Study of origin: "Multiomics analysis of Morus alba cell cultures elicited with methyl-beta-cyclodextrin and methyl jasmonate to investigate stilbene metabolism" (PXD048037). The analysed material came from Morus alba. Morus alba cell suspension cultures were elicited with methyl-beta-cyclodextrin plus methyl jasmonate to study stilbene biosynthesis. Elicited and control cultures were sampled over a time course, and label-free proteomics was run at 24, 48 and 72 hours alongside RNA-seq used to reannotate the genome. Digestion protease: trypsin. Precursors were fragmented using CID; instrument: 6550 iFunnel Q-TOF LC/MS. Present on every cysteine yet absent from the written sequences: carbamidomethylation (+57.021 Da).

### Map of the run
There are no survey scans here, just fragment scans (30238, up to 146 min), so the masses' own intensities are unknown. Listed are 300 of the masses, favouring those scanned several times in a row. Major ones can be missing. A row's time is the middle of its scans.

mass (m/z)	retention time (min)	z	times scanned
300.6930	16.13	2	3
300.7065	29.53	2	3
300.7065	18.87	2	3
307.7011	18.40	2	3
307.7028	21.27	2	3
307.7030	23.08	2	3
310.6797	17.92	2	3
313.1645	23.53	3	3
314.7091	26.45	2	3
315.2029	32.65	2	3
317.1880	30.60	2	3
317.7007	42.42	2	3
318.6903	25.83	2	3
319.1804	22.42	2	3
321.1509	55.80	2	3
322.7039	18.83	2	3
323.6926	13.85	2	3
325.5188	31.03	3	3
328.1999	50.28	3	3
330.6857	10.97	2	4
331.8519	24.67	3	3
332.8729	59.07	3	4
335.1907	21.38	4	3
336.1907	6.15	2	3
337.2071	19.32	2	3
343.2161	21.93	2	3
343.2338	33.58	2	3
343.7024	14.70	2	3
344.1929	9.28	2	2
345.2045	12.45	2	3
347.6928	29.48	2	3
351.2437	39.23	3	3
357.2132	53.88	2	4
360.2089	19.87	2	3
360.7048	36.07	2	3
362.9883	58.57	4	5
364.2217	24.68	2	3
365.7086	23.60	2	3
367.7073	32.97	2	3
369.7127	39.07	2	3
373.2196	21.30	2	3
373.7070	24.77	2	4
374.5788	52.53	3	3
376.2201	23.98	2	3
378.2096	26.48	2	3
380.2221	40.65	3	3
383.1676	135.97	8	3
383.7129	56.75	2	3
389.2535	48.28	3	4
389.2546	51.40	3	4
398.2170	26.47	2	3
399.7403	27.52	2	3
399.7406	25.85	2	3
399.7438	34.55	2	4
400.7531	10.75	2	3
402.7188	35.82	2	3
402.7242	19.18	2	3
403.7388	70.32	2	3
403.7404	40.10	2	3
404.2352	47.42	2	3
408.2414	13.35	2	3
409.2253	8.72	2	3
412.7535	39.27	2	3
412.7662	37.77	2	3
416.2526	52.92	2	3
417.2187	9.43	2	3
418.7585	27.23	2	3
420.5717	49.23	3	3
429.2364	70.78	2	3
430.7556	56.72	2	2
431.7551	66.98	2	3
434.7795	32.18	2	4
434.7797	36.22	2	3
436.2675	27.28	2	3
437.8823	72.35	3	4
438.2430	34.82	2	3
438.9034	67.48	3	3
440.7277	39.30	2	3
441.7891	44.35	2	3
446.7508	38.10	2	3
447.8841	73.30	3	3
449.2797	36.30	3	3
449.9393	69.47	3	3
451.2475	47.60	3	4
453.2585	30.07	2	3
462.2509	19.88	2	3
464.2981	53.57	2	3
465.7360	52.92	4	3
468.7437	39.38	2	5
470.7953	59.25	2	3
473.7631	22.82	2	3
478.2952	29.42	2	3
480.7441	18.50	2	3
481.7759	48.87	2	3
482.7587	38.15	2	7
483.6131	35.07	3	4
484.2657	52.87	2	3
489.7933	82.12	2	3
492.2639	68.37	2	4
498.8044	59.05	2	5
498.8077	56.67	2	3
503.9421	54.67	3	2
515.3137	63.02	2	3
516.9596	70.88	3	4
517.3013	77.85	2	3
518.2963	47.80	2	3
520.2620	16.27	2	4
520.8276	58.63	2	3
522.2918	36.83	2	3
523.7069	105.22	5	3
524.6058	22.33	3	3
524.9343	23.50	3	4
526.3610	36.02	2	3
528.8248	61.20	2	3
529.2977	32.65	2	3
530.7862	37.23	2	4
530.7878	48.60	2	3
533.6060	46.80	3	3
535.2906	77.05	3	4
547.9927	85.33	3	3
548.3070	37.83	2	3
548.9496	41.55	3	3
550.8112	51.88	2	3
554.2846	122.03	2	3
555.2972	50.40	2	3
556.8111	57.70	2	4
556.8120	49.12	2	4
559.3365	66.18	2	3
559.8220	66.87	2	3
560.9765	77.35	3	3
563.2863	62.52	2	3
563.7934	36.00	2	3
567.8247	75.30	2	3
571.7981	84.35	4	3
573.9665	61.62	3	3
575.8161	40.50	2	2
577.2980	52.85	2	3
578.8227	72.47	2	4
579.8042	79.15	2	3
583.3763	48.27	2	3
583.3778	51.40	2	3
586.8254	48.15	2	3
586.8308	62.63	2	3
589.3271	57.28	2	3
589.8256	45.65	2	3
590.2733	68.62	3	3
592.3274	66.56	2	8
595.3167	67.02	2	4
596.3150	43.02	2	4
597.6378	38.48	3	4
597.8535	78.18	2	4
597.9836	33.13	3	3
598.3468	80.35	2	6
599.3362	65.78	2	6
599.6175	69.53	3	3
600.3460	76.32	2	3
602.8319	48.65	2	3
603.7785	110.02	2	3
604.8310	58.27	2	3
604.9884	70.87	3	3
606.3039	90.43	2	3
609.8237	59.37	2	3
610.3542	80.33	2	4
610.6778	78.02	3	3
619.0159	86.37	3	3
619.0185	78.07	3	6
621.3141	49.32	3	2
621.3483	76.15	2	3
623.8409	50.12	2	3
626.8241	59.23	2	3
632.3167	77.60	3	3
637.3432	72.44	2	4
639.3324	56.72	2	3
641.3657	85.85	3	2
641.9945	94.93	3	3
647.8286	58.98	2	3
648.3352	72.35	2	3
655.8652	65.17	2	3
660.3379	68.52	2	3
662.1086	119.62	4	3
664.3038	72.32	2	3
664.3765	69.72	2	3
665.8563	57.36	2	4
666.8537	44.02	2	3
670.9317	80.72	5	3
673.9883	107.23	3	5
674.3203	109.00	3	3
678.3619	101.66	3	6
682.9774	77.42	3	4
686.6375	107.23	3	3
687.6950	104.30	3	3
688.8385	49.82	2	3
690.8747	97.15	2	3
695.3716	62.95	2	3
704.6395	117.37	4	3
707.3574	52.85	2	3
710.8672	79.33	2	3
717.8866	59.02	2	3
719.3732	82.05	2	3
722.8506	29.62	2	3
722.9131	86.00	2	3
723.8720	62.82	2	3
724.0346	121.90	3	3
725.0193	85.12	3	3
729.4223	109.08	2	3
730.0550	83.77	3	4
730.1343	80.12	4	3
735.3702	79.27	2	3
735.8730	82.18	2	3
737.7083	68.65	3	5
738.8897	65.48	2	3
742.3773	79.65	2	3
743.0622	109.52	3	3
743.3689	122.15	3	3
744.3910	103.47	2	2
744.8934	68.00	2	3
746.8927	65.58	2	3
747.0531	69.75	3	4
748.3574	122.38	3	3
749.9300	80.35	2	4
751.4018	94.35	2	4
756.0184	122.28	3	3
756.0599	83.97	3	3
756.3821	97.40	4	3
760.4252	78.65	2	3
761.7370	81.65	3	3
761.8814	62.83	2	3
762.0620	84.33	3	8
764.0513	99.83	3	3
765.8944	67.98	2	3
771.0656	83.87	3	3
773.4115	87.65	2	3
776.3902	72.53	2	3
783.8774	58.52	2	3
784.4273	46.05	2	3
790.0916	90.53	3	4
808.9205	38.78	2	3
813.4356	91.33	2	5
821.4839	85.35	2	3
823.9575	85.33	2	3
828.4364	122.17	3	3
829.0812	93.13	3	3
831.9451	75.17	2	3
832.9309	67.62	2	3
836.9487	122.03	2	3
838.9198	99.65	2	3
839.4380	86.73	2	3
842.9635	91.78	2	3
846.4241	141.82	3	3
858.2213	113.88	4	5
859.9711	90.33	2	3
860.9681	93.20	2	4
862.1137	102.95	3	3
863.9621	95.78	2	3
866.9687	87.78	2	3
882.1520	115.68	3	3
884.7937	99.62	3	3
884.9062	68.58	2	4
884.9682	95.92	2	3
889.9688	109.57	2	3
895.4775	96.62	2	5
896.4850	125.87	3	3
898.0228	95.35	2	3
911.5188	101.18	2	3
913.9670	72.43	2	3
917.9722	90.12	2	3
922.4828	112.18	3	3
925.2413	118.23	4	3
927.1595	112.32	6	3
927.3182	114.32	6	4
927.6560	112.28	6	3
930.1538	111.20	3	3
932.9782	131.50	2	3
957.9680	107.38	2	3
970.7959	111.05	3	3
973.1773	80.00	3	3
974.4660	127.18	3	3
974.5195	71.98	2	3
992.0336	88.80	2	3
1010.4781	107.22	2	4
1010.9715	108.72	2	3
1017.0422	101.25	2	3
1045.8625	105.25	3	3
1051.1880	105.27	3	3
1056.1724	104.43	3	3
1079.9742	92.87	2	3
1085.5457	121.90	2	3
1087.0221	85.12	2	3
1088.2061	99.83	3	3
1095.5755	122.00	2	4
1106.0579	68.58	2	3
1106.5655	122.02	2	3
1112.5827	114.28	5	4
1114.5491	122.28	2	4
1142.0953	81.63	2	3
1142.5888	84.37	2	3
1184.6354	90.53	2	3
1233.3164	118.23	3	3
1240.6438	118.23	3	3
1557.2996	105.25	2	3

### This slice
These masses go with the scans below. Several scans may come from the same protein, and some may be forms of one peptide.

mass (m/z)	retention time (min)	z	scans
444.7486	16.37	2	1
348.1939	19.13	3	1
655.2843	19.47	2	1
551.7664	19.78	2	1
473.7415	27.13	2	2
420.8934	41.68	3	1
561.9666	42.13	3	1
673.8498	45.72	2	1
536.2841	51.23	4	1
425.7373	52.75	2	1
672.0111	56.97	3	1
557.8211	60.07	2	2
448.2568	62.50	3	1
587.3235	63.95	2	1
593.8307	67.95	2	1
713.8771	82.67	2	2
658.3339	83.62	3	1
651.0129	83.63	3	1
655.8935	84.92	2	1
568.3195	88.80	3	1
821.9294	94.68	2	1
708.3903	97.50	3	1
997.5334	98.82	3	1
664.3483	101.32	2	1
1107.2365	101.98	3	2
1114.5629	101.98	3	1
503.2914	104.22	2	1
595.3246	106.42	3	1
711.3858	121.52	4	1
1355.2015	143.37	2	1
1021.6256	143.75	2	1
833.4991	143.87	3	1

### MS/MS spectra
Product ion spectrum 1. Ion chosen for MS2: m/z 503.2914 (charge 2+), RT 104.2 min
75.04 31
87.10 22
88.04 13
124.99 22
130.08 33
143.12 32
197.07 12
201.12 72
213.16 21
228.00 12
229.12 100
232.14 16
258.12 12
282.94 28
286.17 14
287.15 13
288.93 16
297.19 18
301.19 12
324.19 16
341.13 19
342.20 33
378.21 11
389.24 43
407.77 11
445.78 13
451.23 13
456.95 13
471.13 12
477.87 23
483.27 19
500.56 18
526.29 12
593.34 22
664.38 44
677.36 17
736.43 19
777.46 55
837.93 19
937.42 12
Plausible peptides: {"DLLAWFIK": "95%"}
Protein: Dienelactone hydrolase domain-containing protein (L484_010049, W9RL70, Morus notabilis)
Marked peaks:
75.04 31 ?
87.10 22 ?
88.04 13 a1
124.99 22 ?
130.08 33 y1-NH3
143.12 32 ?
197.07 12 ?
201.12 72 a2
213.16 21 ?
228.00 12 ?
229.12 100 b2
232.14 16 ?
258.12 12 ?
282.94 28 ?
286.17 14 ?
287.15 13 ?
288.93 16 ?
297.19 18 ?
301.19 12 ?
324.19 16 b3-H2O
341.13 19 ?
342.20 33 b3
378.21 11 ?
389.24 43 y6 2+
407.77 11 ?
445.78 13 y7 2+
451.23 13 ?
456.95 13 ?
471.13 12 ?
477.87 23 ?
483.27 19 ?
500.56 18 ?
526.29 12 ?
593.34 22 y4
664.38 44 y5
677.36 17 ?
736.43 19 ?
777.46 55 y6
837.93 19 ?
937.42 12 ?

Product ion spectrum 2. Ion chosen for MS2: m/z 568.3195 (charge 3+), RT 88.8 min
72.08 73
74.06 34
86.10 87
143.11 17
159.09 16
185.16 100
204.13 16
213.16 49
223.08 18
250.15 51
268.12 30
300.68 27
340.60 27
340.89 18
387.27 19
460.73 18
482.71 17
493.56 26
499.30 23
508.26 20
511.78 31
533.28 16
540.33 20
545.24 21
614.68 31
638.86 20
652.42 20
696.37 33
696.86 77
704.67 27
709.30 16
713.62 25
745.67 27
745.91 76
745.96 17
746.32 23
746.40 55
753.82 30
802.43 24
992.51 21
Plausible peptides: no reliable match

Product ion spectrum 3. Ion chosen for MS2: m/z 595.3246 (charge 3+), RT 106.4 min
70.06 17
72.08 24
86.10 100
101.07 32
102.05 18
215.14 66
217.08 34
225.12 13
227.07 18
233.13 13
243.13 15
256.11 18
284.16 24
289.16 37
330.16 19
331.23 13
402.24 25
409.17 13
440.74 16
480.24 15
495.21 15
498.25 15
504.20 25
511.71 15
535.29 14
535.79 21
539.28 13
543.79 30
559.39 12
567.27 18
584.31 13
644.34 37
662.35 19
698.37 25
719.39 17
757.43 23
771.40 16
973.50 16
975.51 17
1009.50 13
Plausible peptides: {"ELSPASLLSELNQIGGR": "99%"}
Protein: argininosuccinate synthase (L484_002180, W9S1K2, Morus notabilis)
Marked peaks:
70.06 17 imm. P
72.08 24 ?
86.10 100 imm. L/I
101.07 32 imm. Q
102.05 18 a1
215.14 66 a2
217.08 34 int(SE)
225.12 13 b2-H2O
227.07 18 ?
233.13 13 ?
243.13 15 b2
256.11 18 ?
284.16 24 ?
289.16 37 y3
330.16 19 b3
331.23 13 ?
402.24 25 y4
409.17 13 ?
440.74 16 ?
480.24 15 b5-H2O
495.21 15 ?
498.25 15 b5
504.20 25 ?
511.71 15 ?
535.29 14 y10-NH3 2+
535.79 21 ?
539.28 13 ?
543.79 30 y10 2+
559.39 12 ?
567.27 18 b6-H2O
584.31 13 ?
644.34 37 y6
662.35 19 ?
698.37 25 b7
719.39 17 y14-NH3 2+
757.43 23 y7
771.40 16 y15 2+
973.50 16 y9
975.51 17 ?
1009.50 13 b10-H2O

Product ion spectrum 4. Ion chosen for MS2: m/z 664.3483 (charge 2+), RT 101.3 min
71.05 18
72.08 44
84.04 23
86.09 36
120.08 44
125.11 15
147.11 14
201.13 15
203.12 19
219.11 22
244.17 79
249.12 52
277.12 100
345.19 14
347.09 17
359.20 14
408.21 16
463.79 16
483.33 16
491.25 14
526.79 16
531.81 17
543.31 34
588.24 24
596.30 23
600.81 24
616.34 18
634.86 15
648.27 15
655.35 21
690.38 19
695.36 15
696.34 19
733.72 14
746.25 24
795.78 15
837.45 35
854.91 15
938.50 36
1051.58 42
Plausible peptides: {"FELTFFALDPK": "99%"}
Protein: argininosuccinate synthase (L484_002180, W9S1K2, Morus notabilis)
Marked peaks:
71.05 18 ?
72.08 44 ?
84.04 23 imm. E-H2O
86.09 36 imm. L/I
120.08 44 imm. F
125.11 15 ?
147.11 14 y1
201.13 15 ?
203.12 19 ?
219.11 22 int(FA)
244.17 79 y2
249.12 52 a2
277.12 100 b2
345.19 14 ?
347.09 17 ?
359.20 14 y3
408.21 16 ?
463.79 16 ?
483.33 16 ?
491.25 14 b4
526.79 16 ?
531.81 17 ?
543.31 34 y5
588.24 24 ?
596.30 23 ?
600.81 24 ?
616.34 18 ?
634.86 15 ?
648.27 15 ?
655.35 21 prec-H2O 2+
690.38 19 y6
695.36 15 ?
696.34 19 ?
733.72 14 ?
746.25 24 ?
795.78 15 ?
837.45 35 y7
854.91 15 ?
938.50 36 y8
1051.58 42 y9

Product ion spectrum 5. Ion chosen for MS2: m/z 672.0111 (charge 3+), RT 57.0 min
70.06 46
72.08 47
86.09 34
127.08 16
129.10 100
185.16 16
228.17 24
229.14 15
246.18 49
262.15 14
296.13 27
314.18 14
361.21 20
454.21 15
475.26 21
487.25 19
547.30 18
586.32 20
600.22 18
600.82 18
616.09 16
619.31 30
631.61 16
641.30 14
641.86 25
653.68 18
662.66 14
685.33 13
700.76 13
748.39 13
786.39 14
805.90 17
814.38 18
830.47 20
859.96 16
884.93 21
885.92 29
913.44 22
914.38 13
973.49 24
Plausible peptides: {"GTHFEIEVKPEDTVADVK": "90%"}
Protein: Ubiquitin receptor RAD23 (L484_008644, W9SB85, Morus notabilis)
Marked peaks:
70.06 46 imm. P
72.08 47 imm. V
86.09 34 imm. L/I
127.08 16 ?
129.10 100 y1-H2O
185.16 16 ?
228.17 24 y2-H2O
229.14 15 ?
246.18 49 y2
262.15 14 ?
296.13 27 b3
314.18 14 ?
361.21 20 y3
454.21 15 ?
475.26 21 ?
487.25 19 y9 2+
547.30 18 ?
586.32 20 ?
600.22 18 ?
600.82 18 y11 2+
616.09 16 ?
619.31 30 ?
631.61 16 ?
641.30 14 ?
641.86 25 ?
653.68 18 ?
662.66 14 ?
685.33 13 b6
700.76 13 ?
748.39 13 ?
786.39 14 ?
805.90 17 ?
814.38 18 b7
830.47 20 ?
859.96 16 y15 2+
884.93 21 b16 2+
885.92 29 ?
913.44 22 b8
914.38 13 ?
973.49 24 y9

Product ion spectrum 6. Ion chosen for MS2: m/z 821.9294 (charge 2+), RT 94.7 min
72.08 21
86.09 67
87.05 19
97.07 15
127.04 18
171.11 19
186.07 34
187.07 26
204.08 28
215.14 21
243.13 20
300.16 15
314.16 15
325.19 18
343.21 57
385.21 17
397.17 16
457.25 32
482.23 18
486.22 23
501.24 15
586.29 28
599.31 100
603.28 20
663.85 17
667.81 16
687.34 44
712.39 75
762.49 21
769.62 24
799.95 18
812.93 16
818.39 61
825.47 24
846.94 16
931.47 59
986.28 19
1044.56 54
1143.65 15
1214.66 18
Plausible peptides: {"DAIEAVLLMTENPAR": "99%"}
Protein: UDP-glucuronate decarboxylase (L484_014097, W9RBY6, Morus notabilis)
Marked peaks:
72.08 21 ?
86.09 67 ?
87.05 19 ?
97.07 15 ?
127.04 18 ?
171.11 19 ?
186.07 34 ?
187.07 26 b2
204.08 28 ?
215.14 21 ?
243.13 20 ?
300.16 15 b3
314.16 15 ?
325.19 18 ?
343.21 57 y3
385.21 17 ?
397.17 16 ?
457.25 32 y4
482.23 18 b5-H2O
486.22 23 ?
501.24 15 ?
586.29 28 y5
599.31 100 b6
603.28 20 ?
663.85 17 y12-NH3 2+
667.81 16 ?
687.34 44 y6
712.39 75 b7
762.49 21 ?
769.62 24 ?
799.95 18 ?
812.93 16 prec-H2O 2+
818.39 61 y7
825.47 24 b8
846.94 16 ?
931.47 59 y8
986.28 19 ?
1044.56 54 y9
1143.65 15 ?
1214.66 18 y11

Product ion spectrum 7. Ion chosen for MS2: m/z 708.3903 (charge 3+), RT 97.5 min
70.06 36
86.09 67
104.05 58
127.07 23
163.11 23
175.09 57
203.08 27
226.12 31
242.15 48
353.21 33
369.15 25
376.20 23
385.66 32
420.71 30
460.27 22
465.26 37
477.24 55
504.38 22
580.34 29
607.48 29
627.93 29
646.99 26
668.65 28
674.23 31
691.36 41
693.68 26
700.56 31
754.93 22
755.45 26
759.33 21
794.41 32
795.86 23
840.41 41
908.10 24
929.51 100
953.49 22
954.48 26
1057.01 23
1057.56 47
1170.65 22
Plausible peptides: {"AMVQANPQILQPMLQE[Methyl]LGK": "35%"}
Protein: Ubiquitin receptor RAD23 (L484_008644, W9SB85, Morus notabilis), if the peptide is right
Marked peaks:
70.06 36 imm. P
86.09 67 imm. L/I
104.05 58 imm. M
127.07 23 ?
163.11 23 ?
175.09 57 a2
203.08 27 b2
226.12 31 int(PQ)
242.15 48 int(QI)
353.21 33 ?
369.15 25 ?
376.20 23 ?
385.66 32 ?
420.71 30 ?
460.27 22 y4
465.26 37 y8 2+
477.24 55 ?
504.38 22 ?
580.34 29 int(PQILQ)
607.48 29 ?
627.93 29 ?
646.99 26 ?
668.65 28 ?
674.23 31 ?
691.36 41 ?
693.68 26 ?
700.56 31 ?
754.93 22 y13 2+
755.45 26 ?
759.33 21 ?
794.41 32 ?
795.86 23 ?
840.41 41 b8
908.10 24 ?
929.51 100 y8
953.49 22 b9
954.48 26 ?
1057.01 23 ?
1057.56 47 y9
1170.65 22 y10

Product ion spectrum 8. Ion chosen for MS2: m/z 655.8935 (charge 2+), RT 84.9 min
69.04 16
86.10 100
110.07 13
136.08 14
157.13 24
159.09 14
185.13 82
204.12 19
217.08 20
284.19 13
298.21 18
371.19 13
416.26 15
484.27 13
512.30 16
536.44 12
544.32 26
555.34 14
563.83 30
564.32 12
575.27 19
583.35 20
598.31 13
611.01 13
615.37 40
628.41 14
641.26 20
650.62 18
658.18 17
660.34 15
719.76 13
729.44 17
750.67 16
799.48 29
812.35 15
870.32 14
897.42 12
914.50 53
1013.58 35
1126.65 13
Plausible peptides: {"IALVDALAQQIR": "99%"}
Protein: dynamin GTPase (L484_012638, W9SHM5, Morus notabilis)
Marked peaks:
69.04 16 ?
86.10 100 imm. L/I
110.07 13 ?
136.08 14 ?
157.13 24 a2
159.09 14 ?
185.13 82 b2
204.12 19 ?
217.08 20 ?
284.19 13 ?
298.21 18 b3
371.19 13 ?
416.26 15 y3
484.27 13 ?
512.30 16 b5
536.44 12 ?
544.32 26 y4
555.34 14 ?
563.83 30 y10 2+
564.32 12 ?
575.27 19 ?
583.35 20 b6
598.31 13 ?
611.01 13 ?
615.37 40 y5
628.41 14 ?
641.26 20 ?
650.62 18 ?
658.18 17 ?
660.34 15 ?
719.76 13 ?
729.44 17 ?
750.67 16 ?
799.48 29 y7
812.35 15 ?
870.32 14 ?
897.42 12 ?
914.50 53 y8
1013.58 35 y9
1126.65 13 y10

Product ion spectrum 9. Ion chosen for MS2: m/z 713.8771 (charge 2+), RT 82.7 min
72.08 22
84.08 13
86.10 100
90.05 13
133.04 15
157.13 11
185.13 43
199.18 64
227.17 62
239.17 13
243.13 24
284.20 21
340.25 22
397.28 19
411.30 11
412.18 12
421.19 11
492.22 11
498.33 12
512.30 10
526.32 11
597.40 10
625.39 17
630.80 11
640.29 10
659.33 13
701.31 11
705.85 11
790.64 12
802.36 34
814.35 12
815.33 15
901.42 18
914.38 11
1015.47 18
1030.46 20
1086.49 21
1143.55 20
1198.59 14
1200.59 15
Plausible peptides: {"ALVLEVYFACNK": "99%"}
Protein: Ubiquitin receptor RAD23 (L484_008644, W9SB85, Morus notabilis)
Marked peaks:
72.08 22 imm. V
84.08 13 imm. K-NH3
86.10 100 imm. L/I
90.05 13 ?
133.04 15 imm. C(cam)
157.13 11 a2
185.13 43 b2
199.18 64 ?
227.17 62 ?
239.17 13 ?
243.13 24 int(LE)
284.20 21 b3
340.25 22 ?
397.28 19 b4
411.30 11 ?
412.18 12 ?
421.19 11 y3
492.22 11 y4
498.33 12 ?
512.30 10 ?
526.32 11 b5
597.40 10 a6
625.39 17 b6
630.80 11 ?
640.29 10 ?
659.33 13 ?
701.31 11 ?
705.85 11 ?
790.64 12 ?
802.36 34 y6
814.35 12 ?
815.33 15 ?
901.42 18 y7
914.38 11 ?
1015.47 18 ?
1030.46 20 y8
1086.49 21 ?
1143.55 20 y9
1198.59 14 ?
1200.59 15 ?

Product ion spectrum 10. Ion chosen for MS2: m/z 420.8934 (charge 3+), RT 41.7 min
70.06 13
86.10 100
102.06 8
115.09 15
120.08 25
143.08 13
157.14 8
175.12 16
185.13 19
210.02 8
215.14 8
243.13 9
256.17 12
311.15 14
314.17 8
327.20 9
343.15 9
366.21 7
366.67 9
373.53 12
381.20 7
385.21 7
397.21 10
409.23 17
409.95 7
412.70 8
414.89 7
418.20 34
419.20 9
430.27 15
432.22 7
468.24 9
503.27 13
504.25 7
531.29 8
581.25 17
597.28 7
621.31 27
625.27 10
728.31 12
Plausible peptides: {"AALAALEPDPHR": "99%"}
Protein: Uncharacterized protein (L484_021100, W9RPX0, Morus notabilis)
Marked peaks:
70.06 13 imm. P
86.10 100 imm. L/I
102.06 8 imm. E
115.09 15 a2
120.08 25 ?
143.08 13 b2
157.14 8 ?
175.12 16 y1
185.13 19 ?
210.02 8 ?
215.14 8 ?
243.13 9 int(LE)
256.17 12 b3
311.15 14 y5 2+
314.17 8 int(ALE)
327.20 9 b4
343.15 9 ?
366.21 7 ?
366.67 9 y6-H2O 2+
373.53 12 y10 3+
381.20 7 ?
385.21 7 int(AALE)
397.21 10 ?
409.23 17 y3
409.95 7 ?
412.70 8 ?
414.89 7 prec-H2O 3+
418.20 34 ?
419.20 9 ?
430.27 15 ?
432.22 7 y7 2+
468.24 9 ?
503.27 13 y9 2+
504.25 7 ?
531.29 8 ?
581.25 17 ?
597.28 7 ?
621.31 27 y5
625.27 10 ?
728.31 12 ?
Probably mixed in: THPMNFLNER/3 at m/z 420.21, with y3 418.20, y4 531.29, b5 581.25, b6 728.31

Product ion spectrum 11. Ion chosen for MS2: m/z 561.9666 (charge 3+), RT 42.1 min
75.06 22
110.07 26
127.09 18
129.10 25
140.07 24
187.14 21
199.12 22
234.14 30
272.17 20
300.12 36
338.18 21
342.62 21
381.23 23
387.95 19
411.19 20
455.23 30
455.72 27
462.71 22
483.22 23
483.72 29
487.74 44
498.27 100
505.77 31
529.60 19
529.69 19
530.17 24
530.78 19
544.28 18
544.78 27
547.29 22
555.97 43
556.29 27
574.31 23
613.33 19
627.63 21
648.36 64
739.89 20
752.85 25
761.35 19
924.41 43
Plausible peptides: {"HIVSHTPSDLVPEPR": "90%"}
Protein: Heterodimeric geranylgeranyl pyrophosphate synthase small subunit (L484_001146, W9RIP4, Morus notabilis)
Marked peaks:
75.06 22 ?
110.07 26 imm. H
127.09 18 ?
129.10 25 ?
140.07 24 ?
187.14 21 ?
199.12 22 ?
234.14 30 ?
272.17 20 y2
300.12 36 ?
338.18 21 b6 2+
342.62 21 ?
381.23 23 ?
387.95 19 ?
411.19 20 ?
455.23 30 ?
455.72 27 ?
462.71 22 ?
483.22 23 ?
483.72 29 ?
487.74 44 b9 2+
498.27 100 y4
505.77 31 ?
529.60 19 ?
529.69 19 ?
530.17 24 ?
530.78 19 ?
544.28 18 b10 2+
544.78 27 ?
547.29 22 ?
555.97 43 prec-H2O 3+
556.29 27 prec-NH3 3+
574.31 23 b5
613.33 19 ?
627.63 21 ?
648.36 64 ?
739.89 20 ?
752.85 25 ?
761.35 19 ?
924.41 43 ?

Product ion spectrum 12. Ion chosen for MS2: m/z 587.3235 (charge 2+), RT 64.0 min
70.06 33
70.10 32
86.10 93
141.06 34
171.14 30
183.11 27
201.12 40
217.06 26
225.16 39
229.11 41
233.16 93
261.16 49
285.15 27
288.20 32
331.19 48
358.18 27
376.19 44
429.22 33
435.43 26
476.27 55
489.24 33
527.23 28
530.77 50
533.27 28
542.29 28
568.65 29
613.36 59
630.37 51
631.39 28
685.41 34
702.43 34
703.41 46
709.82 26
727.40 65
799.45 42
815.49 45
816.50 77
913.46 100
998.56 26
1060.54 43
Plausible peptides: {"IFDANPDILR": "90%"}
Protein: glucan endo-1,3-beta-D-glucosidase (L484_000349, W9SDZ3, Morus notabilis)
Marked peaks:
70.06 33 imm. P
70.10 32 ?
86.10 93 imm. L/I
141.06 34 ?
171.14 30 ?
183.11 27 ?
201.12 40 int(DI-CO)
217.06 26 ?
225.16 39 ?
229.11 41 int(DI)
233.16 93 a2
261.16 49 b2
285.15 27 ?
288.20 32 y2
331.19 48 ?
358.18 27 b3-H2O
376.19 44 b3
429.22 33 b4-H2O
435.43 26 ?
476.27 55 ?
489.24 33 ?
527.23 28 ?
530.77 50 y9 2+
533.27 28 ?
542.29 28 ?
568.65 29 ?
613.36 59 y5
630.37 51 ?
631.39 28 ?
685.41 34 ?
702.43 34 ?
703.41 46 ?
709.82 26 ?
727.40 65 y6
799.45 42 ?
815.49 45 ?
816.50 77 ?
913.46 100 y8
998.56 26 ?
1060.54 43 y9

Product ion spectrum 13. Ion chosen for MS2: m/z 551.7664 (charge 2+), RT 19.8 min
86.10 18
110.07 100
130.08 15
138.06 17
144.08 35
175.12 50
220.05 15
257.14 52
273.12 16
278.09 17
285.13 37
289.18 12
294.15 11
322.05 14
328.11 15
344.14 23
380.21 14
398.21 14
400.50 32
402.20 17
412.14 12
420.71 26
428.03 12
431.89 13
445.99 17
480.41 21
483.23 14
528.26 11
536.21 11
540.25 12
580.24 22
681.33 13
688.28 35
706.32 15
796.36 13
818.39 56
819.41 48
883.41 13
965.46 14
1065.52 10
Plausible peptides: {"HFLEQGTDR": "95%"}
Protein: Uncharacterized protein (L484_013084, W9RQ59, Morus notabilis)
Marked peaks:
86.10 18 imm. L/I
110.07 100 imm. H
130.08 15 ?
138.06 17 ?
144.08 35 ?
175.12 50 y1
220.05 15 ?
257.14 52 a2
273.12 16 y2-NH3
278.09 17 ?
285.13 37 b2
289.18 12 ?
294.15 11 ?
322.05 14 ?
328.11 15 ?
344.14 23 ?
380.21 14 b3-H2O
398.21 14 b3
400.50 32 ?
402.20 17 ?
412.14 12 ?
420.71 26 ?
428.03 12 ?
431.89 13 ?
445.99 17 ?
480.41 21 ?
483.23 14 y8 2+
528.26 11 ?
536.21 11 ?
540.25 12 ?
580.24 22 ?
681.33 13 ?
688.28 35 y6-NH3
706.32 15 ?
796.36 13 b7-NH3
818.39 56 y7
819.41 48 ?
883.41 13 ?
965.46 14 y8
1065.52 10 ?

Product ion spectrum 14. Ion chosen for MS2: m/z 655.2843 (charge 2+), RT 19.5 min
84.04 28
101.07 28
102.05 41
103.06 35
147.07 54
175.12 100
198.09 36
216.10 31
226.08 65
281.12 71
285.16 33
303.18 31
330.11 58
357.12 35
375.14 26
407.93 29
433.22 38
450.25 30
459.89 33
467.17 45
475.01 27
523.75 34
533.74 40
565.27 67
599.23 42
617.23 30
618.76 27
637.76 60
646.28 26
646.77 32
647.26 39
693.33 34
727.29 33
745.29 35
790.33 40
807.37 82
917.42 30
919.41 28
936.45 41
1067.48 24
Plausible peptides: {"ENMQNQDFQR": "99%"}
Protein: MORF/ORRM1/DAG-like MORF domain-containing protein (L484_018677, W9S797, Morus notabilis)
Marked peaks:
84.04 28 imm. E-H2O
101.07 28 imm. Q
102.05 41 ?
103.06 35 ?
147.07 54 ?
175.12 100 y1
198.09 36 ?
216.10 31 a2
226.08 65 b2-H2O
281.12 71 ?
285.16 33 ?
303.18 31 y2
330.11 58 ?
357.12 35 b3-H2O
375.14 26 ?
407.93 29 ?
433.22 38 y3-NH3
450.25 30 y3
459.89 33 ?
467.17 45 ?
475.01 27 ?
523.75 34 ?
533.74 40 y8 2+
565.27 67 y4
599.23 42 b5-H2O
617.23 30 b5
618.76 27 ?
637.76 60 ?
646.28 26 prec-H2O 2+
646.77 32 prec-NH3 2+
647.26 39 ?
693.33 34 y5
727.29 33 b6-H2O
745.29 35 b6
790.33 40 ?
807.37 82 y6
917.42 30 y7-H2O
919.41 28 ?
936.45 41 ?
1067.48 24 ?

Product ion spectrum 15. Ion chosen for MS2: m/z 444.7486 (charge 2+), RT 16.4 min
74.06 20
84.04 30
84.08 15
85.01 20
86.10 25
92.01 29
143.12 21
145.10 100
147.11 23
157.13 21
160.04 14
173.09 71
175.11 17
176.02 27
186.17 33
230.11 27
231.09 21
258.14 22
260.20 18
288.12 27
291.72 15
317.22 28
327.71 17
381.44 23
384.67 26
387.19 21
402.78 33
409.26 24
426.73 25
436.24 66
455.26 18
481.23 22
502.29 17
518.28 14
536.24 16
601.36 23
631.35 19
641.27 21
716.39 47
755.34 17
Plausible peptides: {"TADVGQGIK": "90%"}
Protein: argininosuccinate synthase (L484_002180, W9S1K2, Morus notabilis)
Marked peaks:
74.06 20 a1
84.04 30 ?
84.08 15 imm. K-NH3
85.01 20 ?
86.10 25 imm. L/I
92.01 29 ?
143.12 21 ?
145.10 100 a2
147.11 23 y1
157.13 21 ?
160.04 14 ?
173.09 71 b2
175.11 17 ?
176.02 27 ?
186.17 33 ?
230.11 27 ?
231.09 21 ?
258.14 22 ?
260.20 18 y2
288.12 27 b3
291.72 15 ?
317.22 28 y3
327.71 17 ?
381.44 23 ?
384.67 26 ?
387.19 21 b4
402.78 33 ?
409.26 24 ?
426.73 25 ?
436.24 66 ?
455.26 18 ?
481.23 22 ?
502.29 17 y5
518.28 14 ?
536.24 16 ?
601.36 23 y6
631.35 19 ?
641.27 21 ?
716.39 47 y7
755.34 17 ?

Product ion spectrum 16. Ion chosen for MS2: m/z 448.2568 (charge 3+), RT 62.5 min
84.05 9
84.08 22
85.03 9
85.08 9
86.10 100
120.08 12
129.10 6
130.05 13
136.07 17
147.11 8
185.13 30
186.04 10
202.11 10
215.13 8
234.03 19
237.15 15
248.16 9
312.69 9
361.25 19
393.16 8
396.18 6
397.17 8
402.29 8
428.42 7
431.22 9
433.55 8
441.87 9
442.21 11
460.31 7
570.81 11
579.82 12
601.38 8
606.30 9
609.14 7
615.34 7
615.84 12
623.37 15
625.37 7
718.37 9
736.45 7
Plausible peptides: {"LAELLEEELKR": "45%"}
Protein: Uncharacterized protein (L484_013084, W9RQ59, Morus notabilis), if the peptide is right
Marked peaks:
84.05 9 imm. E-H2O
84.08 22 ?
85.03 9 ?
85.08 9 ?
86.10 100 imm. L/I
120.08 12 ?
129.10 6 ?
130.05 13 ?
136.07 17 ?
147.11 8 ?
185.13 30 b2
186.04 10 ?
202.11 10 ?
215.13 8 ?
234.03 19 ?
237.15 15 ?
248.16 9 ?
312.69 9 ?
361.25 19 ?
393.16 8 ?
396.18 6 ?
397.17 8 ?
402.29 8 ?
428.42 7 ?
431.22 9 ?
433.55 8 ?
441.87 9 ?
442.21 11 ?
460.31 7 ?
570.81 11 y9-H2O 2+
579.82 12 y9 2+
601.38 8 ?
606.30 9 ?
609.14 7 ?
615.34 7 y10 2+
615.84 12 ?
623.37 15 ?
625.37 7 ?
718.37 9 ?
736.45 7 ?

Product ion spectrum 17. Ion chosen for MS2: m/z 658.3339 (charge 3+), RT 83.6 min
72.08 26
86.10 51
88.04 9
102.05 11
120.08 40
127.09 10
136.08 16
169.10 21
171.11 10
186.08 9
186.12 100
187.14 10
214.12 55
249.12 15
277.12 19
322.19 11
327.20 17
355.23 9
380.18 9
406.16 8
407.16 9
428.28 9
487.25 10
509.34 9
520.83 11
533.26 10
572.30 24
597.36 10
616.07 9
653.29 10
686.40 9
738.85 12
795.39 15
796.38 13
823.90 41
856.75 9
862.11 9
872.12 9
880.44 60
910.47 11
Plausible peptides: unidentified

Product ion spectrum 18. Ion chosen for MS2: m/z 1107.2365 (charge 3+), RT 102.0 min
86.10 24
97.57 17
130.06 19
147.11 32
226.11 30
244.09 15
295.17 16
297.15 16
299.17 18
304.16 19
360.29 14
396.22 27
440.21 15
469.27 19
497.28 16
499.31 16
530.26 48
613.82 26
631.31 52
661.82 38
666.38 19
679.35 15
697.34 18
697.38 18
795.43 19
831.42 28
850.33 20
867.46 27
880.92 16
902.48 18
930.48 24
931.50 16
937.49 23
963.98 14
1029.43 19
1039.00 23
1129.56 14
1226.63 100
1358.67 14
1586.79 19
Plausible peptides: {"LINEPVEGGEGNLLGQLSAAMPQAVTVTPEER": "90%"}
Protein: Ubiquitin receptor RAD23 (L484_008644, W9SB85, Morus notabilis)
Marked peaks:
86.10 24 imm. L/I
97.57 17 ?
130.06 19 ?
147.11 32 ?
226.11 30 ?
244.09 15 int(NE)
295.17 16 ?
297.15 16 ?
299.17 18 int(LGQ)
304.16 19 y2
360.29 14 ?
396.22 27 int(PQAV)
440.21 15 ?
469.27 19 ?
497.28 16 ?
499.31 16 ?
530.26 48 y4
613.82 26 y11 2+
631.31 52 y5
661.82 38 ?
666.38 19 b6
679.35 15 y12 2+
697.34 18 ?
697.38 18 ?
795.43 19 b7
831.42 28 y7
850.33 20 ?
867.46 27 ?
880.92 16 ?
902.48 18 ?
930.48 24 y8
931.50 16 ?
937.49 23 ?
963.98 14 ?
1029.43 19 ?
1039.00 23 ?
1129.56 14 ?
1226.63 100 y11
1358.67 14 ?
1586.79 19 y15

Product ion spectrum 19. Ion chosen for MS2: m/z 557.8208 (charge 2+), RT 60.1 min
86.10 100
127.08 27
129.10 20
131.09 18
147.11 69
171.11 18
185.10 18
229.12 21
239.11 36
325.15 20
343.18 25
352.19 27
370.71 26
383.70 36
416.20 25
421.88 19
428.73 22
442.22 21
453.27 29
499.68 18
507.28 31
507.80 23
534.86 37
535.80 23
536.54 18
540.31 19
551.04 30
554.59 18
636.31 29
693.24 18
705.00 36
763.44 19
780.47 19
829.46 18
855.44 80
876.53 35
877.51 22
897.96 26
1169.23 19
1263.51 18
Plausible peptides: {"THLFENILK": "99%"}
Protein: protein-serine/threonine phosphatase (L484_009608, W9SHZ4, Morus notabilis)
Marked peaks:
86.10 100 imm. L/I
127.08 27 ?
129.10 20 y1-H2O
131.09 18 ?
147.11 69 y1
171.11 18 ?
185.10 18 ?
229.12 21 ?
239.11 36 b2
325.15 20 ?
343.18 25 ?
352.19 27 b3
370.71 26 ?
383.70 36 ?
416.20 25 ?
421.88 19 ?
428.73 22 ?
442.22 21 ?
453.27 29 ?
499.68 18 ?
507.28 31 y8 2+
507.80 23 ?
534.86 37 ?
535.80 23 ?
536.54 18 ?
540.31 19 ?
551.04 30 ?
554.59 18 ?
636.31 29 ?
693.24 18 ?
705.00 36 ?
763.44 19 y6
780.47 19 ?
829.46 18 ?
855.44 80 b7
876.53 35 y7
877.51 22 ?
897.96 26 ?
1169.23 19 ?
1263.51 18 ?

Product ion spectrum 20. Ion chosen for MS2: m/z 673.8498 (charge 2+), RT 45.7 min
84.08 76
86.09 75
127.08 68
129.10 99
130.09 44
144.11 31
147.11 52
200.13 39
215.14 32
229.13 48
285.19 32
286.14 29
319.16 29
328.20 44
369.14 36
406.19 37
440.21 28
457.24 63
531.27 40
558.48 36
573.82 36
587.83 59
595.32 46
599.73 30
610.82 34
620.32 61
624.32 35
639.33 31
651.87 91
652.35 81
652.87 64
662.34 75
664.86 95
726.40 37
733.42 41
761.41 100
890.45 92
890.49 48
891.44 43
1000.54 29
Plausible peptides: {"GDLK[Carbamyl]EVSEEVAK": "90%"}
Protein: 60S acidic ribosomal protein P0 (L484_026391, W9R644, Morus notabilis)
Marked peaks:
84.08 76 imm. K-NH3
86.09 75 imm. L/I
127.08 68 ?
129.10 99 ?
130.09 44 ?
144.11 31 ?
147.11 52 y1
200.13 39 ?
215.14 32 ?
229.13 48 ?
285.19 32 ?
286.14 29 b3
319.16 29 ?
328.20 44 ?
369.14 36 ?
406.19 37 ?
440.21 28 b4-NH3
457.24 63 b4
531.27 40 y9 2+
558.48 36 ?
573.82 36 ?
587.83 59 y10 2+
595.32 46 ?
599.73 30 ?
610.82 34 ?
620.32 61 ?
624.32 35 ?
639.33 31 ?
651.87 91 ?
652.35 81 ?
652.87 64 ?
662.34 75 y6
664.86 95 ?
726.40 37 ?
733.42 41 ?
761.41 100 y7
890.45 92 y8
890.49 48 ?
891.44 43 ?
1000.54 29 ?

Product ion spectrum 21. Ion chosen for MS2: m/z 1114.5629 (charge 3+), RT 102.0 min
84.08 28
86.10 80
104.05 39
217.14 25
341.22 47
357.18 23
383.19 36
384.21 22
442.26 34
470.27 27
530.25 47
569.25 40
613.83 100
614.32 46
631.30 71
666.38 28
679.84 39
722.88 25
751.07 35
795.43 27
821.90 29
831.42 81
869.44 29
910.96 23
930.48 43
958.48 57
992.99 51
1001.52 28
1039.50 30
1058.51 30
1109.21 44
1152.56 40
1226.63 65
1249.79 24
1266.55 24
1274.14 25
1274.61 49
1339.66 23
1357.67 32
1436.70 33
Plausible peptides: {"LINEPVEGGEGNLLGQLSAAMPQAVTVTPEER and a sodium ion in place of a proton (+21.982 Da), position not fixed by the fragments": "40%"}
Protein: Ubiquitin receptor RAD23 (L484_008644, W9SB85, Morus notabilis), if the peptide is right
Marked peaks:
84.08 28 ?
86.10 80 imm. L/I
104.05 39 imm. M
217.14 25 ?
341.22 47 b3
357.18 23 y6-NH3 2+
383.19 36 int(PVEG)
384.21 22 ?
442.26 34 ?
470.27 27 b4
530.25 47 y4
569.25 40 ?
613.83 100 y11 2+
614.32 46 ?
631.30 71 y5
666.38 28 b6
679.84 39 ?
722.88 25 ?
751.07 35 ?
795.43 27 b7
821.90 29 ?
831.42 81 y7
869.44 29 ?
910.96 23 ?
930.48 43 y8
958.48 57 ?
992.99 51 ?
1001.52 28 y9
1039.50 30 ?
1058.51 30 ?
1109.21 44 ?
1152.56 40 ?
1226.63 65 y11
1249.79 24 ?
1266.55 24 ?
1274.14 25 y25 2+
1274.61 49 ?
1339.66 23 y12-H2O
1357.67 32 y12
1436.70 33 y28 2+

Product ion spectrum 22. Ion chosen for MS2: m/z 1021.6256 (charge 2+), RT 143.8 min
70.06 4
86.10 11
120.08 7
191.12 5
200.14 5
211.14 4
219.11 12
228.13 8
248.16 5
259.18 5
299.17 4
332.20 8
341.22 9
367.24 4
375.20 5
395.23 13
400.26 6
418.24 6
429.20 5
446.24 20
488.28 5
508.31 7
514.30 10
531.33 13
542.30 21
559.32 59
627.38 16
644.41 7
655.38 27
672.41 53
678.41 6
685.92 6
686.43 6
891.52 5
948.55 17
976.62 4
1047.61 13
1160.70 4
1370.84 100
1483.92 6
Plausible peptides: {"AFLNLIPLLVGNVGLIFTK": "99%"}
Protein: 60S acidic ribosomal protein P0 (L484_026391, W9R644, Morus notabilis)
Marked peaks:
70.06 4 imm. P
86.10 11 imm. L/I
120.08 7 imm. F
191.12 5 a2
200.14 5 int(LN-CO)
211.14 4 int(IP)
219.11 12 b2
228.13 8 int(LN)
248.16 5 y2
259.18 5 ?
299.17 4 ?
332.20 8 b3
341.22 9 ?
367.24 4 ?
375.20 5 int(FLN)
395.23 13 y3
400.26 6 ?
418.24 6 a4
429.20 5 b4-NH3
446.24 20 b4
488.28 5 int(FLNL)
508.31 7 y4
514.30 10 ?
531.33 13 a5
542.30 21 b5-NH3
559.32 59 b5
627.38 16 ?
644.41 7 a6
655.38 27 b6-NH3
672.41 53 b6
678.41 6 y6
685.92 6 y13 2+
686.43 6 y13 2+ isotope
891.52 5 y8
948.55 17 y9
976.62 4 ?
1047.61 13 y10
1160.70 4 y11
1370.84 100 y13
1483.92 6 y14

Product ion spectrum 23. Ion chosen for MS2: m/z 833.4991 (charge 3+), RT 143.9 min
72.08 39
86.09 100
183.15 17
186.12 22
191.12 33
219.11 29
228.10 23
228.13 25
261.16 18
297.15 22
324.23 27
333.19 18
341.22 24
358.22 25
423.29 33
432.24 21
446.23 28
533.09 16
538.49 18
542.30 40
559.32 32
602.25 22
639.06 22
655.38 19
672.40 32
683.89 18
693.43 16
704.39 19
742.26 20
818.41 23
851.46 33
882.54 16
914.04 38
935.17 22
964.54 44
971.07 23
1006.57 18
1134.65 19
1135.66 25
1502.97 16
Plausible peptides: {"AFLNLIPLLVGNVGLIFTK[Carbamyl]GDLK": "25%", "AFLNLIPLLVGNVGLIFTKGDLK[Carbamyl]": "15%"}
The site of the modification is ambiguous.
Protein: 60S acidic ribosomal protein P0 (L484_026391, W9R644, Morus notabilis), if the peptide is right
Marked peaks, assuming the first:
72.08 39 imm. V
86.09 100 imm. L/I
183.15 17 ?
186.12 22 ?
191.12 33 a2
219.11 29 b2
228.10 23 ?
228.13 25 ?
261.16 18 ?
297.15 22 ?
324.23 27 int(LIP)
333.19 18 ?
341.22 24 int(LNL)
358.22 25 ?
423.29 33 int(PLLV)
432.24 21 ?
446.23 28 ?
533.09 16 ?
538.49 18 ?
542.30 40 b5-NH3
559.32 32 b5
602.25 22 ?
639.06 22 ?
655.38 19 b6-NH3
672.40 32 b6
683.89 18 ?
693.43 16 ?
704.39 19 y6
742.26 20 ?
818.41 23 ?
851.46 33 y7
882.54 16 b8
914.04 38 y17 2+
935.17 22 ?
964.54 44 y8
971.07 23 ?
1006.57 18 ?
1134.65 19 y10
1135.66 25 y10 isotope
1502.97 16 ?

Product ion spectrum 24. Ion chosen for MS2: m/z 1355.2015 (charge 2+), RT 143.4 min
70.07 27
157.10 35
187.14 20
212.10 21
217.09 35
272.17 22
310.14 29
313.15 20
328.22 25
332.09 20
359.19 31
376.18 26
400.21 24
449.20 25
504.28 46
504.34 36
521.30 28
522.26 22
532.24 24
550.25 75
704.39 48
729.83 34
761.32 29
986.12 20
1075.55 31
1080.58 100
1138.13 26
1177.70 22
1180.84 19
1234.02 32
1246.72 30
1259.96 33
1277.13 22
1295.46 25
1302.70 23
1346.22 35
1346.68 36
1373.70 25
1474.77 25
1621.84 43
Plausible peptides: {"GVYETPGGTILFTAVQELESLTLDR": "90%"}
Protein: argininosuccinate synthase (L484_002180, W9S1K2, Morus notabilis)
Marked peaks:
70.07 27 imm. P
157.10 35 b2
187.14 20 ?
212.10 21 int(PGG)
217.09 35 ?
272.17 22 ?
310.14 29 ?
313.15 20 int(TPGG)
328.22 25 int(TIL)
332.09 20 ?
359.19 31 ?
376.18 26 ?
400.21 24 ?
449.20 25 b4
504.28 46 y4
504.34 36 ?
521.30 28 ?
522.26 22 ?
532.24 24 b5-H2O
550.25 75 b5
704.39 48 y6
729.83 34 ?
761.32 29 ?
986.12 20 ?
1075.55 31 y9
1080.58 100 y20 2+
1138.13 26 ?
1177.70 22 ?
1180.84 19 ?
1234.02 32 ?
1246.72 30 ?
1259.96 33 ?
1277.13 22 y23 2+
1295.46 25 ?
1302.70 23 y11
1346.22 35 prec-H2O 2+
1346.68 36 prec-NH3 2+
1373.70 25 y12
1474.77 25 y13
1621.84 43 y14

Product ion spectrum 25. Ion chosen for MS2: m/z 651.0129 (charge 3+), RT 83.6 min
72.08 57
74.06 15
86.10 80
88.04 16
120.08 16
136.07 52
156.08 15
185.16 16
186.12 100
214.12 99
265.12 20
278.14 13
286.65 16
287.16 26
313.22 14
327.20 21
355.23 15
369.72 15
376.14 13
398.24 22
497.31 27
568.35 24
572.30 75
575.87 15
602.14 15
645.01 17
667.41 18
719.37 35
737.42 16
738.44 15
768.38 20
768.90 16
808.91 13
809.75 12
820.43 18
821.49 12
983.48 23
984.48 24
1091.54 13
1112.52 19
Plausible peptides: {"NVLAVAVATEYTFPQAEK": "99%"}
Protein: 60S acidic ribosomal protein P0 (L484_026391, W9R644, Morus notabilis)
Marked peaks:
72.08 57 imm. V
74.06 15 y1 2+
86.10 80 imm. L/I
88.04 16 ?
120.08 16 imm. F
136.07 52 imm. Y
156.08 15 ?
185.16 16 ?
186.12 100 a2
214.12 99 b2
265.12 20 int(YT)
278.14 13 y5-NH3 2+
286.65 16 y5 2+
287.16 26 ?
313.22 14 ?
327.20 21 b3
355.23 15 int(LAVA)
369.72 15 ?
376.14 13 ?
398.24 22 b4
497.31 27 b5
568.35 24 b6
572.30 75 y5
575.87 15 ?
602.14 15 ?
645.01 17 prec-H2O 3+
667.41 18 b7
719.37 35 y6
737.42 16 ?
738.44 15 b8
768.38 20 y14-H2O 2+
768.90 16 ?
808.91 13 ?
809.75 12 ?
820.43 18 y7
821.49 12 b9-H2O
983.48 23 y8
984.48 24 y8 isotope
1091.54 13 ?
1112.52 19 y9

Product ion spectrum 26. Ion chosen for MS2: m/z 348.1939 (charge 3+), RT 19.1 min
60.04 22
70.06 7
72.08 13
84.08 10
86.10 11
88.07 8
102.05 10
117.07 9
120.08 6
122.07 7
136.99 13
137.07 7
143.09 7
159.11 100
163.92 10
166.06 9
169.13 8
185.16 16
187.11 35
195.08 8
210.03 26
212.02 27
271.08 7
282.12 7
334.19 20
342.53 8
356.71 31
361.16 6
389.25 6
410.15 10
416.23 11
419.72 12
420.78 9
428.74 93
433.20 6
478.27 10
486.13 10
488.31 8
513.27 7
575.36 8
Plausible peptides: {"SVSGHSVTLR": "99%"}
Protein: 5'-nucleotidase surE (L484_013489, W9QE57, Morus notabilis)
Marked peaks:
60.04 22 a1
70.06 7 ?
72.08 13 imm. V
84.08 10 ?
86.10 11 imm. L/I
88.07 8 ?
102.05 10 ?
117.07 9 ?
120.08 6 ?
122.07 7 ?
136.99 13 ?
137.07 7 ?
143.09 7 ?
159.11 100 a2
163.92 10 ?
166.06 9 ?
169.13 8 ?
185.16 16 ?
187.11 35 b2
195.08 8 int(GH)
210.03 26 ?
212.02 27 ?
271.08 7 ?
282.12 7 ?
334.19 20 ?
342.53 8 ?
356.71 31 y6 2+
361.16 6 ?
389.25 6 y3
410.15 10 ?
416.23 11 ?
419.72 12 y8-H2O 2+
420.78 9 ?
428.74 93 ?
433.20 6 ?
478.27 10 y9 2+
486.13 10 ?
488.31 8 y4
513.27 7 ?
575.36 8 ?

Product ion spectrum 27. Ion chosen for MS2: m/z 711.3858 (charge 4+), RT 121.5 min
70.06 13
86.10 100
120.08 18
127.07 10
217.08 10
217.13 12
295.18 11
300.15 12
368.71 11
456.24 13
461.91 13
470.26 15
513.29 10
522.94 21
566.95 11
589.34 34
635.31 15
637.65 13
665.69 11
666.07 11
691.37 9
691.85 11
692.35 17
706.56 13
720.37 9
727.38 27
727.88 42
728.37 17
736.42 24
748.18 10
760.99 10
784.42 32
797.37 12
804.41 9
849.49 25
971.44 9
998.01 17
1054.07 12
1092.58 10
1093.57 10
Plausible peptides: {"GKPSNHTIYGVDLAILAGDALFPLGFR": "90%"}
Protein: Heterodimeric geranylgeranyl pyrophosphate synthase small subunit (L484_001146, W9RIP4, Morus notabilis)
Marked peaks:
70.06 13 imm. P
86.10 100 imm. L/I
120.08 18 imm. F
127.07 10 ?
217.08 10 ?
217.13 12 ?
295.18 11 y5 2+
300.15 12 int(DLA)
368.71 11 y6 2+
456.24 13 ?
461.91 13 ?
470.26 15 ?
513.29 10 ?
522.94 21 b15 3+
566.95 11 ?
589.34 34 y5
635.31 15 b12 2+
637.65 13 ?
665.69 11 ?
666.07 11 ?
691.37 9 ?
691.85 11 b13 2+
692.35 17 b13 2+ isotope
706.56 13 ?
720.37 9 ?
727.38 27 b14 2+
727.88 42 b14 2+ isotope
728.37 17 ?
736.42 24 y6
748.18 10 ?
760.99 10 ?
784.42 32 b23 3+
797.37 12 ?
804.41 9 ?
849.49 25 y7
971.44 9 ?
998.01 17 ?
1054.07 12 b21 2+
1092.58 10 y10
1093.57 10 ?

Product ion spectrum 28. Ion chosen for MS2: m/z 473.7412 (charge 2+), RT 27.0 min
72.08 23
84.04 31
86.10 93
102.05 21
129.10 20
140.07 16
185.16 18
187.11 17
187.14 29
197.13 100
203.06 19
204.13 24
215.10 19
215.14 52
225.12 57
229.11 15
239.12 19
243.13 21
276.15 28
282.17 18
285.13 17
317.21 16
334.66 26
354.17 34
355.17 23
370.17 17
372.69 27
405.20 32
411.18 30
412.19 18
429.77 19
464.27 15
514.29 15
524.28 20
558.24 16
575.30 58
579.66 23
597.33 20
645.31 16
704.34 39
Plausible peptides: {"ELEGLEEK": "95%"}
Protein: argininosuccinate synthase (L484_002180, W9S1K2, Morus notabilis)
Marked peaks:
72.08 23 ?
84.04 31 imm. E-H2O
86.10 93 imm. L/I
102.05 21 ?
129.10 20 y1-H2O
140.07 16 ?
185.16 18 ?
187.11 17 ?
187.14 29 ?
197.13 100 ?
203.06 19 ?
204.13 24 ?
215.10 19 ?
215.14 52 a2
225.12 57 b2-H2O
229.11 15 ?
239.12 19 ?
243.13 21 b2
276.15 28 y2
282.17 18 ?
285.13 17 ?
317.21 16 ?
334.66 26 ?
354.17 34 ?
355.17 23 ?
370.17 17 ?
372.69 27 ?
405.20 32 y3
411.18 30 ?
412.19 18 ?
429.77 19 ?
464.27 15 ?
514.29 15 ?
524.28 20 ?
558.24 16 ?
575.30 58 y5
579.66 23 ?
597.33 20 ?
645.31 16 ?
704.34 39 y6

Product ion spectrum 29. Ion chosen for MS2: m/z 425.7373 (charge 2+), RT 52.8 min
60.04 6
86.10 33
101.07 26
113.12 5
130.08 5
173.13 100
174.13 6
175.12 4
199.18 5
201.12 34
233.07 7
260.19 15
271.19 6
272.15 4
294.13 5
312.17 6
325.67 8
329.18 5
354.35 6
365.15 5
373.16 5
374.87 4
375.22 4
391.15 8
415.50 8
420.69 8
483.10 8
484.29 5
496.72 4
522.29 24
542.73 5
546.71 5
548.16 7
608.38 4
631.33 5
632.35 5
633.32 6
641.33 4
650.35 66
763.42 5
Plausible peptides: {"SLQFDLK": "95%"}
Protein: Heterodimeric geranylgeranyl pyrophosphate synthase small subunit (L484_001146, W9RIP4, Morus notabilis)
Marked peaks:
60.04 6 a1
86.10 33 imm. L/I
101.07 26 imm. Q
113.12 5 ?
130.08 5 y1-NH3
173.13 100 a2
174.13 6 a2 isotope
175.12 4 ?
199.18 5 ?
201.12 34 b2
233.07 7 ?
260.19 15 y2
271.19 6 ?
272.15 4 ?
294.13 5 ?
312.17 6 ?
325.67 8 y5 2+
329.18 5 b3
354.35 6 ?
365.15 5 ?
373.16 5 ?
374.87 4 ?
375.22 4 y3
391.15 8 ?
415.50 8 ?
420.69 8 ?
483.10 8 ?
484.29 5 ?
496.72 4 ?
522.29 24 y4
542.73 5 ?
546.71 5 ?
548.16 7 ?
608.38 4 ?
631.33 5 ?
632.35 5 y5-H2O
633.32 6 y5-NH3
641.33 4 ?
650.35 66 y5
763.42 5 y6

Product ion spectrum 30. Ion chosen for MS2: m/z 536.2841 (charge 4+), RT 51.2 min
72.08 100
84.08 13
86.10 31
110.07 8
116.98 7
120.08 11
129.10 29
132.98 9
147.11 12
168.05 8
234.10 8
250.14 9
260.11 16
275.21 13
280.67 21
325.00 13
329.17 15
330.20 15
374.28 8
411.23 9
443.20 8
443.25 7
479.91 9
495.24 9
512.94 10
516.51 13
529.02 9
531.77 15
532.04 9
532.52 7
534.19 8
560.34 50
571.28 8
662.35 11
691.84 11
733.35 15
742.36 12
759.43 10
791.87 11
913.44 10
Plausible peptides: {"GTHFEIEVKPEDTVADVKK": "90%"}
Protein: Ubiquitin receptor RAD23 (L484_008644, W9SB85, Morus notabilis)
Marked peaks:
72.08 100 imm. V
84.08 13 ?
86.10 31 imm. L/I
110.07 8 imm. H
116.98 7 ?
120.08 11 imm. F
129.10 29 y1-H2O
132.98 9 ?
147.11 12 y1
168.05 8 ?
234.10 8 ?
250.14 9 ?
260.11 16 ?
275.21 13 y2
280.67 21 y5 2+
325.00 13 ?
329.17 15 ?
330.20 15 y6 2+
374.28 8 y3
411.23 9 ?
443.20 8 b4
443.25 7 ?
479.91 9 ?
495.24 9 b13 3+
512.94 10 ?
516.51 13 ?
529.02 9 ?
531.77 15 prec-H2O 4+
532.04 9 prec-NH3 4+
532.52 7 ?
534.19 8 ?
560.34 50 y5
571.28 8 ?
662.35 11 ?
691.84 11 b12 2+
733.35 15 b13-H2O 2+
742.36 12 b13 2+
759.43 10 ?
791.87 11 ?
913.44 10 b8

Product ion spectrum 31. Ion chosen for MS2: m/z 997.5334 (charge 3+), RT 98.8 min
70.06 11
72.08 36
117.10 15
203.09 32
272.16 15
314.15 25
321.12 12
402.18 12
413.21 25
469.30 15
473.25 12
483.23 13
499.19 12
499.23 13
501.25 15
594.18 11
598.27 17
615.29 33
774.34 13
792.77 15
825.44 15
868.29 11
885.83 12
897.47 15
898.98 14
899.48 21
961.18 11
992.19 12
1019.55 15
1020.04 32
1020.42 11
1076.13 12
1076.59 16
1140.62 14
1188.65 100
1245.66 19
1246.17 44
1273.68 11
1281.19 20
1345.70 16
Plausible peptides: {"AMVQANPQILQPMLQE[Methyl]LGKQNPQLMR": "20%", "AMVQANPQILQPMLQELGK[Methyl]QNPQLMR": "15%"}
The site of the modification is ambiguous.
Protein: Ubiquitin receptor RAD23 (L484_008644, W9SB85, Morus notabilis), if the peptide is right
Marked peaks, assuming the first:
70.06 11 imm. P
72.08 36 imm. V
117.10 15 ?
203.09 32 b2
272.16 15 ?
314.15 25 int(QAN)
321.12 12 ?
402.18 12 ?
413.21 25 int(VQAN)
469.30 15 ?
473.25 12 ?
483.23 13 b5-H2O
499.19 12 ?
499.23 13 ?
501.25 15 b5
594.18 11 ?
598.27 17 b6-NH3
615.29 33 b6
774.34 13 ?
792.77 15 ?
825.44 15 ?
868.29 11 ?
885.83 12 ?
897.47 15 ?
898.98 14 y15 2+
899.48 21 y15 2+ isotope
961.18 11 ?
992.19 12 ?
1019.55 15 y17 2+
1020.04 32 ?
1020.42 11 ?
1076.13 12 ?
1076.59 16 ?
1140.62 14 ?
1188.65 100 y20 2+
1245.66 19 y21 2+
1246.17 44 y21 2+ isotope
1273.68 11 b12-H2O
1281.19 20 y22 2+
1345.70 16 ?

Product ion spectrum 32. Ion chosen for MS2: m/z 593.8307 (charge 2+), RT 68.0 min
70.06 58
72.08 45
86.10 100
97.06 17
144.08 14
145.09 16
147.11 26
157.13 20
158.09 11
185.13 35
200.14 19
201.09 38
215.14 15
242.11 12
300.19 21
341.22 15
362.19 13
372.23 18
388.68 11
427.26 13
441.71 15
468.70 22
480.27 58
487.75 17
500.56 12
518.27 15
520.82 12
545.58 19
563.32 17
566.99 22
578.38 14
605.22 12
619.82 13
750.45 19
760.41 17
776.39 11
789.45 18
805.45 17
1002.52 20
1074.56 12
Plausible peptides: {"LAELLEEELK": "90%"}
Protein: Uncharacterized protein (L484_013084, W9RQ59, Morus notabilis)
Marked peaks:
70.06 58 ?
72.08 45 ?
86.10 100 imm. L/I
97.06 17 ?
144.08 14 ?
145.09 16 ?
147.11 26 y1
157.13 20 a2
158.09 11 ?
185.13 35 b2
200.14 19 ?
201.09 38 ?
215.14 15 ?
242.11 12 ?
300.19 21 ?
341.22 15 ?
362.19 13 ?
372.23 18 ?
388.68 11 ?
427.26 13 b4
441.71 15 ?
468.70 22 ?
480.27 58 ?
487.75 17 ?
500.56 12 ?
518.27 15 y4
520.82 12 ?
545.58 19 ?
563.32 17 ?
566.99 22 ?
578.38 14 ?
605.22 12 ?
619.82 13 ?
750.45 19 ?
760.41 17 y6
776.39 11 ?
789.45 18 ?
805.45 17 ?
1002.52 20 y8
1074.56 12 ?

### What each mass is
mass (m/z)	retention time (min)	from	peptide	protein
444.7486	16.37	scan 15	TADVGQGIK	argininosuccinate synthase (W9S1K2)
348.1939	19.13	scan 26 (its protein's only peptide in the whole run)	SVSGHSVTLR	5'-nucleotidase surE (W9QE57) (rests on one peptide)
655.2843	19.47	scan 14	ENMQNQDFQR	MORF/ORRM1/DAG-like MORF domain-containing protein (W9S797)
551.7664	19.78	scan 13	HFLEQGTDR	Uncharacterized protein (W9RQ59)
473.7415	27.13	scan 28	ELEGLEEK	argininosuccinate synthase (W9S1K2)
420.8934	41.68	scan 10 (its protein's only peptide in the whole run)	AALAALEPDPHR	Uncharacterized protein (W9RPX0) (rests on one peptide)
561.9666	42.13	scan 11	HIVSHTPSDLVPEPR	Heterodimeric geranylgeranyl pyrophosphate synthase small subunit (W9RIP4)
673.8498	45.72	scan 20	GDLK[Carbamyl]EVSEEVAK	60S acidic ribosomal protein P0 (W9R644)
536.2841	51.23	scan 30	GTHFEIEVKPEDTVADVKK	Ubiquitin receptor RAD23 (W9SB85)
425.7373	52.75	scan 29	SLQFDLK	Heterodimeric geranylgeranyl pyrophosphate synthase small subunit (W9RIP4)
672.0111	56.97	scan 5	GTHFEIEVKPEDTVADVK	Ubiquitin receptor RAD23 (W9SB85)
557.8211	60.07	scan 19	THLFENILK	protein-serine/threonine phosphatase (W9SHZ4)
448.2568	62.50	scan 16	LAELLEEELKR (only a guess)	Uncharacterized protein (W9RQ59), if the peptide is right
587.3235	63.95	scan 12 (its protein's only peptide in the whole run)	IFDANPDILR	glucan endo-1,3-beta-D-glucosidase (W9SDZ3) (rests on one peptide)
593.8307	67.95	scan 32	LAELLEEELK	Uncharacterized protein (W9RQ59)
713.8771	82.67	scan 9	ALVLEVYFACNK	Ubiquitin receptor RAD23 (W9SB85)
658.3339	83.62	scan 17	unknown	-
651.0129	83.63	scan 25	NVLAVAVATEYTFPQAEK	60S acidic ribosomal protein P0 (W9R644)
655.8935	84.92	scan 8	IALVDALAQQIR	dynamin GTPase (W9SHM5)
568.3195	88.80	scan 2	unknown	-
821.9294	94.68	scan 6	DAIEAVLLMTENPAR	UDP-glucuronate decarboxylase (W9RBY6)
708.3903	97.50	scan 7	AMVQANPQILQPMLQE[Methyl]LGK (only a guess)	Ubiquitin receptor RAD23 (W9SB85), if the peptide is right
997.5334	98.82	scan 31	AMVQANPQILQPMLQE[Methyl]LGKQNPQLMR (only a guess)	Ubiquitin receptor RAD23 (W9SB85), if the peptide is right
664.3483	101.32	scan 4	FELTFFALDPK	argininosuccinate synthase (W9S1K2)
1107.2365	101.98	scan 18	LINEPVEGGEGNLLGQLSAAMPQAVTVTPEER	Ubiquitin receptor RAD23 (W9SB85)
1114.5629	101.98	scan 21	LINEPVEGGEGNLLGQLSAAMPQAVTVTPEER, carrying a sodium ion in place of a proton (+21.982 Da) at an undetermined site (only a guess)	Ubiquitin receptor RAD23 (W9SB85), if the peptide is right
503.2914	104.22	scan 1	DLLAWFIK	Dienelactone hydrolase domain-containing protein (W9RL70)
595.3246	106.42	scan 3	ELSPASLLSELNQIGGR	argininosuccinate synthase (W9S1K2)
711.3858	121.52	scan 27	GKPSNHTIYGVDLAILAGDALFPLGFR	Heterodimeric geranylgeranyl pyrophosphate synthase small subunit (W9RIP4)
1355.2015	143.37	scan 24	GVYETPGGTILFTAVQELESLTLDR	argininosuccinate synthase (W9S1K2)
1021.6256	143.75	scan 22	AFLNLIPLLVGNVGLIFTK	60S acidic ribosomal protein P0 (W9R644)
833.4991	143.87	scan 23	AFLNLIPLLVGNVGLIFTK[Carbamyl]GDLK (only a guess)	60S acidic ribosomal protein P0 (W9R644), if the peptide is right

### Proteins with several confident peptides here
- Scans 3, 4, 15, 24 and 28: 5 peptides of argininosuccinate synthase (L484_002180, W9S1K2, Morus notabilis). These scans cover residues 53-69, 139-149, 282-306 and 760-776 of its 925 residues.
- Scans 5, 9, 18 and 30: 4 peptides of Ubiquitin receptor RAD23 (L484_008644, W9SB85, Morus notabilis). These scans cover residues 10-28, 345-376 and 390-401 of its 421 residues. Scans 7, 21 and 31 may belong here too.
- Scans 11, 27 and 29: 3 peptides of Heterodimeric geranylgeranyl pyrophosphate synthase small subunit (L484_001146, W9RIP4, Morus notabilis). These scans cover residues 37-43 and 135-176 of its 338 residues.
- Scans 13 and 32: 2 peptides of Uncharacterized protein (L484_013084, W9RQ59, Morus notabilis). These scans cover residues 287-296 and 398-406 of its 651 residues. Scan 16 may belong here too.
- Scans 20, 22 and 25: 3 peptides of 60S acidic ribosomal protein P0 (L484_026391, W9R644, Morus notabilis). These scans cover residues 77-107 and 250-267 of its 320 residues. Scan 23 may belong here too.